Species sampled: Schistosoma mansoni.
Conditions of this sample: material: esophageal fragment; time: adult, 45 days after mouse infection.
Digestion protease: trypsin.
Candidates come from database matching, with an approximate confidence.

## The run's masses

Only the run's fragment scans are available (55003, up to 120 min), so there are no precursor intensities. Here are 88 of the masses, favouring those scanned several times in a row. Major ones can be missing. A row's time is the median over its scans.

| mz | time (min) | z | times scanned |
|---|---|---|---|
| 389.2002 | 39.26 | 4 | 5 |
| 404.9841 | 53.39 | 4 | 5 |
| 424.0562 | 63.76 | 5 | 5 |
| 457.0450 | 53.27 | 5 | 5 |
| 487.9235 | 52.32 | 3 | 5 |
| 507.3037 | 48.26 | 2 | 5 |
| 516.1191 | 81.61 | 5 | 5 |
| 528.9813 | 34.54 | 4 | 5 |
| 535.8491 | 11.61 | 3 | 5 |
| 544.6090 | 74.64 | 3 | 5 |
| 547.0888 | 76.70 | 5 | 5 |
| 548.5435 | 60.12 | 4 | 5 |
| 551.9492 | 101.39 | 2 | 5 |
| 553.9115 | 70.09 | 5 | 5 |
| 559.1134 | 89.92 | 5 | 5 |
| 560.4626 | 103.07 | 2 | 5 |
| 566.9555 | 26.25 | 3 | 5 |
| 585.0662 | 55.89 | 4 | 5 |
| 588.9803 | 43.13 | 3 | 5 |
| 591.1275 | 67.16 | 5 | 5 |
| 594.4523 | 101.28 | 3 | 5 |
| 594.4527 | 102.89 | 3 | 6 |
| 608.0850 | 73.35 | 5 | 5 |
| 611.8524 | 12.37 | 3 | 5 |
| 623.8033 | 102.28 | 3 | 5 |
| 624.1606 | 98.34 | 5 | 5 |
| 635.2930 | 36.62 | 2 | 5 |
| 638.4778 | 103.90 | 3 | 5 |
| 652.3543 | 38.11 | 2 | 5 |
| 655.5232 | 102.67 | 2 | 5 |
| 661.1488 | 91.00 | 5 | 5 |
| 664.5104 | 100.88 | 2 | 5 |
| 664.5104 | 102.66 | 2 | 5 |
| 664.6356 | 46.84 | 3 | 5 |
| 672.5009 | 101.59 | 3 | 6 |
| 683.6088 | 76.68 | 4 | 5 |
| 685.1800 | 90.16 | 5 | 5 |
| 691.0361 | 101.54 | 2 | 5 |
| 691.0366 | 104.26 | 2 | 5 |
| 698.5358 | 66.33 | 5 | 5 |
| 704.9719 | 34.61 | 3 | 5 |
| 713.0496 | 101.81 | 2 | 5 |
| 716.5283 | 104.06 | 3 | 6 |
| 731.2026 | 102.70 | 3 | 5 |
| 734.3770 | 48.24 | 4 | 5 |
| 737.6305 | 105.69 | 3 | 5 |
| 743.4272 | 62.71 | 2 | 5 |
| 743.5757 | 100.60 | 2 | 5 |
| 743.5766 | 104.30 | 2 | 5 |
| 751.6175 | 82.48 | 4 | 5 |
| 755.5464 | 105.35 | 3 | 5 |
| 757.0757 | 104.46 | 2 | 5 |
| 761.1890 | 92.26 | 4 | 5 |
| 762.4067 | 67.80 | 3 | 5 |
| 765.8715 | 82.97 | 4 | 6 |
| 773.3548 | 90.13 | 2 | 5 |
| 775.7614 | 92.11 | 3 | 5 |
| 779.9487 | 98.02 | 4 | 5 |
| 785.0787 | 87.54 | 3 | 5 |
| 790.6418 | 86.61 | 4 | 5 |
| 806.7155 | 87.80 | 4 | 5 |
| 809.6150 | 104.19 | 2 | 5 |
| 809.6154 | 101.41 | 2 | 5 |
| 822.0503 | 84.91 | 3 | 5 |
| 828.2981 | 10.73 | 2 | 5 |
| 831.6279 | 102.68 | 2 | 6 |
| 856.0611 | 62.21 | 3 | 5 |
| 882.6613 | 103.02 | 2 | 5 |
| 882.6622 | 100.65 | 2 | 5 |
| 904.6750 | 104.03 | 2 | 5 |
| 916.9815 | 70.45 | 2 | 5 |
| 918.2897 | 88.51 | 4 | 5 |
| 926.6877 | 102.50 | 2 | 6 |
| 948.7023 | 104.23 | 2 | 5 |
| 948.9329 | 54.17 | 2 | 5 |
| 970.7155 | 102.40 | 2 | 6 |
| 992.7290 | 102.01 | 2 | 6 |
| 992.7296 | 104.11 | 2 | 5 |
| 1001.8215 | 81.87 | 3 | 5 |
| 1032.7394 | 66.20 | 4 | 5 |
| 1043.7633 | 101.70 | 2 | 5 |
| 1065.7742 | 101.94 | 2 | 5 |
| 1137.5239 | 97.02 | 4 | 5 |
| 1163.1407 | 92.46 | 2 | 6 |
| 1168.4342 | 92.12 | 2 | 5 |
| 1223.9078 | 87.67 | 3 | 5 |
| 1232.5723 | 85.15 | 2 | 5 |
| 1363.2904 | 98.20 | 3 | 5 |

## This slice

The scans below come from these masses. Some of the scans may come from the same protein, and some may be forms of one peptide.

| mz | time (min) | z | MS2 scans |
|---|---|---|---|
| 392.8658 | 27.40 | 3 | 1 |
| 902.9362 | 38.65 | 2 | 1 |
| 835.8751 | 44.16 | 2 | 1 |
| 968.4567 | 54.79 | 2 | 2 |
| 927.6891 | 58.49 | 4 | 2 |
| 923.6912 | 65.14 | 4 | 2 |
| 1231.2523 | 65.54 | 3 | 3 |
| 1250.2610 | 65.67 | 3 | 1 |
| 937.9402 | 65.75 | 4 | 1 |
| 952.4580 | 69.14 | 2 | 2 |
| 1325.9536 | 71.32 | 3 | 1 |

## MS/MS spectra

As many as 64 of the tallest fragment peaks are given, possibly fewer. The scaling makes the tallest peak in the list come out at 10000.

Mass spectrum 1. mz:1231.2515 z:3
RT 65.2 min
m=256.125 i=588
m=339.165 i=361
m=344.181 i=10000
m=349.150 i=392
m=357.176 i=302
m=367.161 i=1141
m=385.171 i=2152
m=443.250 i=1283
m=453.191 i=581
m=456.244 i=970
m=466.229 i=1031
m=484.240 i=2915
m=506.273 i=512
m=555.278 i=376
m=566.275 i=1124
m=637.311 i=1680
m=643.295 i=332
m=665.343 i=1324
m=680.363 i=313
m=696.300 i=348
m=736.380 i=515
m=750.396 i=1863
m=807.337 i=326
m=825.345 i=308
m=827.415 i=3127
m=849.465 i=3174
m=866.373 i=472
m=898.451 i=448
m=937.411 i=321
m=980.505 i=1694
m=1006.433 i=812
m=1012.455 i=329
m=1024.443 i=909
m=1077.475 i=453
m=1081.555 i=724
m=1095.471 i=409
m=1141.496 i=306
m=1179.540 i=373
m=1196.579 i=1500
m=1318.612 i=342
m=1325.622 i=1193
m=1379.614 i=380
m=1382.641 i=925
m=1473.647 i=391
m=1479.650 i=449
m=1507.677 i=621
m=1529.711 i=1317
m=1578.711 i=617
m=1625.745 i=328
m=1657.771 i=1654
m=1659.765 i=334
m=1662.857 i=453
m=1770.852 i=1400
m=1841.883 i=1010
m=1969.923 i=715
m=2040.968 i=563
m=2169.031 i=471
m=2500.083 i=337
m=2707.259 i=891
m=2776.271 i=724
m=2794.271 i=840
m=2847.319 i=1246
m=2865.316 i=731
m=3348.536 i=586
Fragment assignments: y3 at 344.181, internal PGTE at 385.171, y4 at 443.250, internal PSHM at 453.191, internal PGTEV at 484.240, b5 at 506.273, internal PSHML at 566.275, b6 at 637.311, internal PSHMLV at 665.343, b7 at 750.396, y8 at 827.415, b8 at 849.465, y9 at 898.451, b9 at 980.505, b10 at 1081.555, b11 at 1196.579, b27²⁺ at 1318.612, b12 at 1325.622, b13 at 1382.641, b14 at 1529.711, b15 at 1657.771, b16 at 1770.852, b17 at 1841.883, b28 at 2707.259, b29-H2O at 2776.271, b29 at 2794.271, b30-H2O at 2847.319, b30 at 2865.316, b35 at 3348.536
Candidates, best first:
1) IAPSHMLVMTDEGFQIAGAAEGGGHSAASAPGTEVPVE [99%]
Protein: Troponin t, invertebrate, putative (A0A5K4EZE2)

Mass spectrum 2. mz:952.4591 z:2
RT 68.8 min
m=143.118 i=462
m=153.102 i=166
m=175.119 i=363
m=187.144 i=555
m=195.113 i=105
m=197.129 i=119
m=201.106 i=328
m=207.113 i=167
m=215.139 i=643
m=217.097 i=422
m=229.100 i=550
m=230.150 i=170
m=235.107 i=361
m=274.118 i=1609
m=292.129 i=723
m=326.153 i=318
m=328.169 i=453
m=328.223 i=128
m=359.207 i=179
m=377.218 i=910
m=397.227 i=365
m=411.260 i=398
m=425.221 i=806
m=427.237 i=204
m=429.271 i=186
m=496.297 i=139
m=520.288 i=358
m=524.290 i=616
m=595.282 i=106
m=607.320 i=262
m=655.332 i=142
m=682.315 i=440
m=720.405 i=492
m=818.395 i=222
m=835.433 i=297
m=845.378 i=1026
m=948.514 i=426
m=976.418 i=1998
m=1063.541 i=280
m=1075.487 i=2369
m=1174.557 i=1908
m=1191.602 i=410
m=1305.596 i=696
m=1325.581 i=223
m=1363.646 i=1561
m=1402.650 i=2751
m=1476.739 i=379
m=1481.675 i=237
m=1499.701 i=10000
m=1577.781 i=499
Fragment assignments: y1 at 175.119, internal PP at 195.113, internal PM-CO at 201.106, a2 at 207.113, b2-H2O at 217.097, internal PM at 229.100, b2 at 235.107, b3-H2O at 274.118, b3 at 292.129, internal PPM at 326.153, internal PMV at 328.169, internal PPMV at 425.221, internal PMVV at 427.237, internal PPMVV at 524.290, y4 at 595.282, internal PPMVVM at 655.332, y5 at 682.315, y6 at 845.378, y7 at 976.418, y8 at 1075.487, y9 at 1174.557, y10 at 1305.596, y11 at 1402.650, y12 at 1499.701
Candidates, best first:
1) FSGIPPMVVMYSQYER [99%]
Protein: Troponin t, invertebrate, putative (A0A5K4EZE2)
Probably co-isolated: TLITIGDQDIDLSPTFR [z=2] - b2 at 215.139, b3 at 328.223, b4 at 429.271, y4 at 520.288, y5 at 607.320, y6 at 720.405, y7 at 835.433, y8 at 948.514, y9 at 1063.541, y10 at 1191.602, y12 at 1363.646, y13 at 1476.739, y14 at 1577.781

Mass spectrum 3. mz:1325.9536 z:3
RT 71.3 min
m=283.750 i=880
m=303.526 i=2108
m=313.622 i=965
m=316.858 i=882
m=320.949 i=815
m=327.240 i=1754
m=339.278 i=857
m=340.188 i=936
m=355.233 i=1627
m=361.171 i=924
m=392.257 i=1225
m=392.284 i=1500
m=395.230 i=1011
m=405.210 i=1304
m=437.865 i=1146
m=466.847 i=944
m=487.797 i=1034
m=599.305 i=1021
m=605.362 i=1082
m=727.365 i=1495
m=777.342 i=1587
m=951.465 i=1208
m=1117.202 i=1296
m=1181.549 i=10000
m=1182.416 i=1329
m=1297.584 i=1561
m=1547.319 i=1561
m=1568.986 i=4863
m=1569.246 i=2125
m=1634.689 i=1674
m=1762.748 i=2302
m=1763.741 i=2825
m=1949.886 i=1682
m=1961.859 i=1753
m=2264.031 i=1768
Fragment assignments: a4 at 327.240, internal PLE at 340.188, b4 at 355.233, internal PSPL at 395.230, y4 at 405.210, b6 at 599.305, b7 at 727.365, y7 at 777.342, y11 at 1181.549, y16 at 1762.748, y16 13C at 1763.741, y21 at 2264.031
Candidates, best first:
1) AIAVEDQPSPLESFDLSTITVESSYDGPHLEQDSNGK [60%]
Protein: protein-serine/threonine phosphatase (G4V8L2), if the peptide is right

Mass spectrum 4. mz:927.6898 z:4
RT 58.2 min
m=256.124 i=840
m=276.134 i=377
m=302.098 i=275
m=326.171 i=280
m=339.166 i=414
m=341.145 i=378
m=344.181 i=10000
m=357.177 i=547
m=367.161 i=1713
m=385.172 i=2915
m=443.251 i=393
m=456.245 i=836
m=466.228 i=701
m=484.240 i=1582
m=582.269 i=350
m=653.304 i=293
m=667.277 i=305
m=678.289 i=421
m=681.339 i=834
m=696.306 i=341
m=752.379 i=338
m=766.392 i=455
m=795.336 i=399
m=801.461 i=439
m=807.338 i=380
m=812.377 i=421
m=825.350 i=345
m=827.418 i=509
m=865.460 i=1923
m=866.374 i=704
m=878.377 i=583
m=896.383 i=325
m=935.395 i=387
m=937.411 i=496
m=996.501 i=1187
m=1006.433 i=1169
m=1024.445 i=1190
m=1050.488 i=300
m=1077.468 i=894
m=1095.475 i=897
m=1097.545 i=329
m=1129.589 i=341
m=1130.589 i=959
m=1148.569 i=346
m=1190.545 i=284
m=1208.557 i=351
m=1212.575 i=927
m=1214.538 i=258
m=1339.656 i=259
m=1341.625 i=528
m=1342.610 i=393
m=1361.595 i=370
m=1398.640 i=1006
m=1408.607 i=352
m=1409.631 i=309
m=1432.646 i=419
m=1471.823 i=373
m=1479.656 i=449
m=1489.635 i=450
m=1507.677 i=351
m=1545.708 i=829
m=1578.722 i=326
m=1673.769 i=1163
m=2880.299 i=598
Relative to scan 1, the neutral mass is about 16.00 Da heavier. Recurring here: that scan's y3, y4 and y8. Shifted by that mass: that scan's b6 to 653.304, b7 to 766.392, b8 to 865.460, b9 to 996.501, b10 to 1097.545.
Fragment assignments: internal FQ at 276.134, internal DEG at 302.098, y3-H2O at 326.171, y3 at 344.181, internal PGTE at 385.172, y4 at 443.251, internal PGTEV at 484.240, internal PSHM(ox)L at 582.269, b6 at 653.304, internal PSHM(ox)LV at 681.339, b7 at 766.392, b8-CH4SO at 801.461, y8 at 827.418, b8 at 865.460, b9 at 996.501, b10 at 1097.545, b11 at 1212.575, b12 at 1341.625, b13 at 1398.640, b30-NH3²⁺ at 1432.646, b14 at 1545.708, b15 at 1673.769
Candidates, best first:
1) IAPSHM(ox)LVMTDEGFQIAGAAEGGGHSAASAPGTEVPVE [90%]
Protein: Troponin t, invertebrate, putative (A0A5K4EZE2)

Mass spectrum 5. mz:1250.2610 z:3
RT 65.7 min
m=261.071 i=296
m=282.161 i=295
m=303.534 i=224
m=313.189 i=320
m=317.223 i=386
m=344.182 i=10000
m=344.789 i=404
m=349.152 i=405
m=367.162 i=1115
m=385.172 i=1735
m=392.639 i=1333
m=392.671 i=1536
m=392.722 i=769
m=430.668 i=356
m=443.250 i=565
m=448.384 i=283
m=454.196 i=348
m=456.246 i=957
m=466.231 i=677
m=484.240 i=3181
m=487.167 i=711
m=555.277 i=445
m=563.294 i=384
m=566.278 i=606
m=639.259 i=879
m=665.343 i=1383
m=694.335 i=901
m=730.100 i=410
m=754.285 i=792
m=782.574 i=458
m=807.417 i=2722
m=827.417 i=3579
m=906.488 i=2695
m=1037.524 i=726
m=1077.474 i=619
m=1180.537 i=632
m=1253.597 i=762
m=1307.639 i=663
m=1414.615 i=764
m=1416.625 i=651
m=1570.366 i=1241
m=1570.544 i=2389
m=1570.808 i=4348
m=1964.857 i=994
Fragment assignments: internal QIA at 313.189, y3 at 344.182, internal PGTE at 385.172, y4 at 443.250, internal PGTEV at 484.240, b5 at 563.294, internal PSHML at 566.278, internal PSHMLV at 665.343, b6 at 694.335, b7 at 807.417, y8 at 827.417, b8 at 906.488, b9 at 1037.524, b11 at 1253.597
Candidates, best first:
1) (cam)-IAPSHMLVMTDEGFQIAGAAEGGGHSAASAPGTEVPVE [25%]
2) IAPSH(cam)MLVMTDEGFQIAGAAEGGGHSAASAPGTEVPVE [10%]
The fragments leave the site open.
Protein: Troponin t, invertebrate, putative (A0A5K4EZE2), if the peptide is right

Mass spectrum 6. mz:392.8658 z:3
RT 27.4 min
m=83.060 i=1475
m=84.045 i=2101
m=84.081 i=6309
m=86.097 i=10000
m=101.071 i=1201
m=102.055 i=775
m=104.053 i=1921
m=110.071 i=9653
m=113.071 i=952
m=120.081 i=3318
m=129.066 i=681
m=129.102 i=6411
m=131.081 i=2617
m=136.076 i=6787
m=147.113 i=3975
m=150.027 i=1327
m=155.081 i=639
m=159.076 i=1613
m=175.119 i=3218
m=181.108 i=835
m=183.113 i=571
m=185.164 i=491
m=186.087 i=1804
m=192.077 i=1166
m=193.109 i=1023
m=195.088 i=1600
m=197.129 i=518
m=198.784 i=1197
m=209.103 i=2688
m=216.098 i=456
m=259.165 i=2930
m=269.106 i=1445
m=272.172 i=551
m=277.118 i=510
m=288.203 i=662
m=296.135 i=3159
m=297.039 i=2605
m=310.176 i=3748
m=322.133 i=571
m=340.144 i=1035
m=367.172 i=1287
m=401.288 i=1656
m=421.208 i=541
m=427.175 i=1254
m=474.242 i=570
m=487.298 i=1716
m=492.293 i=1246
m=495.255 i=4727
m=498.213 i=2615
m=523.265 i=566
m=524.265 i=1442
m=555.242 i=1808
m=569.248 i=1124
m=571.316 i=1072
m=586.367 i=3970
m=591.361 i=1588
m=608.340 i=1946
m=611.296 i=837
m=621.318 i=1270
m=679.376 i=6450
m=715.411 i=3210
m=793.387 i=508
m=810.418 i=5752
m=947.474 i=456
Fragment assignments: Q-NH3 immonium at 84.045, K-NH3 immonium at 84.081, L/I immonium at 86.097, Q immonium at 101.071, M immonium at 104.053, H immonium at 110.071, y1-H2O at 129.102, a2 at 131.081, Y immonium at 136.076, y1 at 147.113, b2 at 159.076, internal AH-CO at 181.108, internal GQ at 186.087, internal AH at 209.103, internal HM at 269.106, internal SAH at 296.135, y2 at 310.176, internal AHM at 340.144, b4 at 367.172, y3-NH3 at 421.208, internal SAHM at 427.175, y8²⁺ at 474.242, y4 at 495.255, b5 at 498.213, b6 at 569.248, y5 at 608.340, y6 at 679.376, y7-NH3 at 793.387, y7 at 810.418, y8 at 947.474
Candidates, best first:
1) ASAHMALGQYK [99%]
Protein: protein-serine/threonine phosphatase (G4V8L2)

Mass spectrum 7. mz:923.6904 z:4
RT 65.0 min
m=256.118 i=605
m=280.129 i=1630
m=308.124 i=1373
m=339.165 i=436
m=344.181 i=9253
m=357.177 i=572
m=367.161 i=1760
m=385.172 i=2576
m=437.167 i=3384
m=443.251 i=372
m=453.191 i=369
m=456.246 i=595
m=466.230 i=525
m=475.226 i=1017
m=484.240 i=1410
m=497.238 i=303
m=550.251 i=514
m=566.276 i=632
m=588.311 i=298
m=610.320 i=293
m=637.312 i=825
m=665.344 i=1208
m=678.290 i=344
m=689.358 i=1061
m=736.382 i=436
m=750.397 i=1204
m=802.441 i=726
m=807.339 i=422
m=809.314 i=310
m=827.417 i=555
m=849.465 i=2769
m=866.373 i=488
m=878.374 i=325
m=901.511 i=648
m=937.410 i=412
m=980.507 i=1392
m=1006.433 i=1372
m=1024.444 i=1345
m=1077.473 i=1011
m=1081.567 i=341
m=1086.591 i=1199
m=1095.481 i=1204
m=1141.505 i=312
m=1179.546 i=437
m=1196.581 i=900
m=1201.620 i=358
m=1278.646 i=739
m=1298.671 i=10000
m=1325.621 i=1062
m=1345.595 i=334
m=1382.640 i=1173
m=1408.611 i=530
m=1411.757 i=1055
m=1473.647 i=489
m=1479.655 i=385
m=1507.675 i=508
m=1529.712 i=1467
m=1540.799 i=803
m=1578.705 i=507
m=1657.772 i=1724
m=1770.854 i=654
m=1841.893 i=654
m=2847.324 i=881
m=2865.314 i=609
The same neutral mass as scan 1, at another charge and at about the same time. The peaks in common include that scan's b14, b15, b16, b17, b30, y3, y4 and y8.
Fragment assignments: y3 at 344.181, internal PGTE at 385.172, y4 at 443.251, internal PSHM at 453.191, internal PGTEV at 484.240, internal PSHML at 566.276, b6 at 637.312, internal PSHMLV at 665.344, b7 at 750.397, y8 at 827.417, b8 at 849.465, b9 at 980.507, b11 at 1196.581, b12 at 1325.621, b13 at 1382.640, b14 at 1529.712, b15 at 1657.772, b16 at 1770.854, b17 at 1841.893, b30-H2O at 2847.324, b30 at 2865.314
Candidates, best first:
1) IAPSHMLVMTDEGFQIAGAAEGGGHSAASAPGTEVPVE [90%]
Protein: Troponin t, invertebrate, putative (A0A5K4EZE2)

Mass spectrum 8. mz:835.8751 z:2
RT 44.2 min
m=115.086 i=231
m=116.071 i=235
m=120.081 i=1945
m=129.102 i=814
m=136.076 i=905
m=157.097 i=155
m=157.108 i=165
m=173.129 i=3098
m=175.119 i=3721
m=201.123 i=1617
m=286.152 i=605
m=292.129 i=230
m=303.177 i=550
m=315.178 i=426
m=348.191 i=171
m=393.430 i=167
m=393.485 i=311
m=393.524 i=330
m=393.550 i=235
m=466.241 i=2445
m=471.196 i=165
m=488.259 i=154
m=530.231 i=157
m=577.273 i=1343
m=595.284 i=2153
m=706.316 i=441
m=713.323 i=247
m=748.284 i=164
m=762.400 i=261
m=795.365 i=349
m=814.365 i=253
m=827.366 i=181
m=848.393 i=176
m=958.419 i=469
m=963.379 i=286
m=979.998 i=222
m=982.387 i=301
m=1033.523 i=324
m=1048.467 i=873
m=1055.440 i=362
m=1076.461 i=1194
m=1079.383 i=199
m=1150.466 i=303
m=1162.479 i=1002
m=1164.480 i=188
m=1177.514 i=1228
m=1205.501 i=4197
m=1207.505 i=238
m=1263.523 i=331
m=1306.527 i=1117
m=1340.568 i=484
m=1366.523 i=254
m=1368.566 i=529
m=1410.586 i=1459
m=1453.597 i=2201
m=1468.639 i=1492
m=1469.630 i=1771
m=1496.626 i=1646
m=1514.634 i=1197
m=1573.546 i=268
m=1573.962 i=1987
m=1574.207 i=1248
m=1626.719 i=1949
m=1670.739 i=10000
Fragment assignments: no assignments
Candidates, best first: no confident match

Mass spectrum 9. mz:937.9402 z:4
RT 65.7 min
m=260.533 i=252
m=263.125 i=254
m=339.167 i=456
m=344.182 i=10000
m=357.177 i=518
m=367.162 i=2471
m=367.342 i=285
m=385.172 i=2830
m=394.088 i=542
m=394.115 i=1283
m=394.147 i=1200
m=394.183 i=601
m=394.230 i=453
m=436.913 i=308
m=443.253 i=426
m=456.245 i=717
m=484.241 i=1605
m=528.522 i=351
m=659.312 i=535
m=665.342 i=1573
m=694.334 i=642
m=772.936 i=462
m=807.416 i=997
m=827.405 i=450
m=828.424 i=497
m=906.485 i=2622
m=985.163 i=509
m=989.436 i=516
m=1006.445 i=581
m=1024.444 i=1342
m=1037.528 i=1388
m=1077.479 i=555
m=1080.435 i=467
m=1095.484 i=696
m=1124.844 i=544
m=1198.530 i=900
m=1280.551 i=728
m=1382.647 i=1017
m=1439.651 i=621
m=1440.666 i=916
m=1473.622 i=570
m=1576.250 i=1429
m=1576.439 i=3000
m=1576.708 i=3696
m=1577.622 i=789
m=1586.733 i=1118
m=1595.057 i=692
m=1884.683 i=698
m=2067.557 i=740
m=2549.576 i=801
Fragment assignments: y3 at 344.182, internal PGTE at 385.172, y4 at 443.253, internal PGTEV at 484.241, internal PSHMLV at 665.342, b6 at 694.334, b7 at 807.416, y8 at 827.405, b8 at 906.485, b9 at 1037.528, b12 at 1382.647, b13 at 1439.651, b13 13C at 1440.666, b14 at 1586.733
Candidates, best first:
1) (cam)-IAPSHMLVMTDEGFQIAGAAEGGGHSAASAPGTEVPVE [25%]
2) IAPSH(cam)MLVMTDEGFQIAGAAEGGGHSAASAPGTEVPVE [10%]
The fragments leave the site open.
Protein: Troponin t, invertebrate, putative (A0A5K4EZE2), if the peptide is right

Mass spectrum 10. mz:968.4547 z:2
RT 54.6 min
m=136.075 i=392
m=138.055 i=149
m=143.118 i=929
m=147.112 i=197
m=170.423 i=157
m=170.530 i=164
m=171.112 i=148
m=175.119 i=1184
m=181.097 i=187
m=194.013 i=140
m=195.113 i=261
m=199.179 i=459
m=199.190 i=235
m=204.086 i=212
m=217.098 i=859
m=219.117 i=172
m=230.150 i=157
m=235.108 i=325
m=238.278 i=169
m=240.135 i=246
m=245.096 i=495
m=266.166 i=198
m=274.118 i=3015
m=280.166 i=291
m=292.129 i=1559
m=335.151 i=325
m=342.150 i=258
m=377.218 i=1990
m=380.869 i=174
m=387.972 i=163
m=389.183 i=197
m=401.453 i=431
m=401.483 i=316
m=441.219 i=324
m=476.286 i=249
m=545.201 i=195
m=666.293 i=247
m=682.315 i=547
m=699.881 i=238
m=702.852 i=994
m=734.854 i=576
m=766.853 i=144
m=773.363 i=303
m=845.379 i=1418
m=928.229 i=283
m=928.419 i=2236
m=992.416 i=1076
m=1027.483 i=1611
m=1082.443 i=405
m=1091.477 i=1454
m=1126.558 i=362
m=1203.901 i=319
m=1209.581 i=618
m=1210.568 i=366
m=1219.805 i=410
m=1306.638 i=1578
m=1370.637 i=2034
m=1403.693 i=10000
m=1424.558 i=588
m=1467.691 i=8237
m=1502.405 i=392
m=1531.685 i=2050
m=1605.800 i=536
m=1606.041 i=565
Compared with scan 2, this peptide measures about 31.99 Da heavier. The peaks in common include that scan's b2, b3, y1, y5 and y6. Moved by the same mass: that scan's y12 to 1531.685.
Fragment assignments: Y immonium at 136.075, y1 at 175.119, b2-H2O at 217.098, b2 at 235.108, b3-H2O at 274.118, b3 at 292.129, internal PPM(ox) at 342.150, internal PPM(ox)V at 441.219, y5 at 682.315, y6 at 845.379, y7-CH4SO at 928.419, y7 at 992.416, y8-CH4SO at 1027.483, y8 at 1091.477, y9-CH4SO at 1126.558, y11-CH4SO at 1370.637, y12-CH4SO at 1467.691, y12 at 1531.685
Candidates, best first:
1) FSGIPPM(ox)VVM(ox)YSQYER [99%]
Protein: Troponin t, invertebrate, putative (A0A5K4EZE2)

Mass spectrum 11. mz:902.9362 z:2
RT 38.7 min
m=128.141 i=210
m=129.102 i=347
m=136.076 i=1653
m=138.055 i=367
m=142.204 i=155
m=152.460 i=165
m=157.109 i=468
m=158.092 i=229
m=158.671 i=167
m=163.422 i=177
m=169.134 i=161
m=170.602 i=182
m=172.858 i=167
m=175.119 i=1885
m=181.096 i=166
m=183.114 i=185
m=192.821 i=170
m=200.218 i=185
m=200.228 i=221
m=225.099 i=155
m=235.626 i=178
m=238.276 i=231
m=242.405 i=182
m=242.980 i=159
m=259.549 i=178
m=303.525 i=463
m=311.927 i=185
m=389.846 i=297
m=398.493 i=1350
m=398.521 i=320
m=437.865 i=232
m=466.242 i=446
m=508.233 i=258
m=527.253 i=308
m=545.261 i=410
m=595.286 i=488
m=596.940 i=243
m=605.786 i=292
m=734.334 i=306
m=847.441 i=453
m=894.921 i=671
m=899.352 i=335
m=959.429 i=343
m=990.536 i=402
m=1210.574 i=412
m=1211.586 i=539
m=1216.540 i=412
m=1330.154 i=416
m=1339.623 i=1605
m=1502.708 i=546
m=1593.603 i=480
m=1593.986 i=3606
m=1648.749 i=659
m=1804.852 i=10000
Fragment assignments: Y immonium at 136.076, y1-H2O at 157.109, y1-NH3 at 158.092, y1 at 175.119, y3 at 466.242, y4 at 595.286, b11²⁺ at 605.786, b8 at 847.441, b11 at 1210.574, b11 13C at 1211.586, b12 at 1339.623, b13 at 1502.708, y14 at 1648.749, parent at 1804.852
Candidates, best first:
1) RTVFTGANYAEEYQR [90%]
Protein: Troponin t, invertebrate, putative (A0A5K4EZE2)

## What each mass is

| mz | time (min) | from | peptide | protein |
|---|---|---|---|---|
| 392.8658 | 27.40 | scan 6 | ASAHMALGQYK | protein-serine/threonine phosphatase (G4V8L2) |
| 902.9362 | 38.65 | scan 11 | RTVFTGANYAEEYQR | Troponin t, invertebrate, putative (A0A5K4EZE2) |
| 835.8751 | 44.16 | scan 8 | unknown | - |
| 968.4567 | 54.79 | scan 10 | FSGIPPM(ox)VVM(ox)YSQYER | Troponin t, invertebrate, putative (A0A5K4EZE2) |
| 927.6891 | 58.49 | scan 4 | IAPSHM(ox)LVMTDEGFQIAGAAEGGGHSAASAPGTEVPVE | Troponin t, invertebrate, putative (A0A5K4EZE2) |
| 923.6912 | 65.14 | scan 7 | IAPSHMLVMTDEGFQIAGAAEGGGHSAASAPGTEVPVE | Troponin t, invertebrate, putative (A0A5K4EZE2) |
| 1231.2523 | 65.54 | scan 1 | IAPSHMLVMTDEGFQIAGAAEGGGHSAASAPGTEVPVE | Troponin t, invertebrate, putative (A0A5K4EZE2) |
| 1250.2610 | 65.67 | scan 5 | (cam)-IAPSHMLVMTDEGFQIAGAAEGGGHSAASAPGTEVPVE (only a guess) | Troponin t, invertebrate, putative (A0A5K4EZE2), if the peptide is right |
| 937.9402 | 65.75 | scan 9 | (cam)-IAPSHMLVMTDEGFQIAGAAEGGGHSAASAPGTEVPVE (only a guess) | Troponin t, invertebrate, putative (A0A5K4EZE2), if the peptide is right |
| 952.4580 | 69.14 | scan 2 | FSGIPPMVVMYSQYER | Troponin t, invertebrate, putative (A0A5K4EZE2) |
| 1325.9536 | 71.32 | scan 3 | AIAVEDQPSPLESFDLSTITVESSYDGPHLEQDSNGK (uncertain) | protein-serine/threonine phosphatase (G4V8L2), if the peptide is right |

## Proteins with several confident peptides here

- Scans 1, 2, 4, 7, 10 and 11: 3 peptides of Troponin t, invertebrate, putative (A0A5K4EZE2). These scans cover residues 251-266 and 277-329 of its 329 residues. Scans 5 and 9 may belong here too.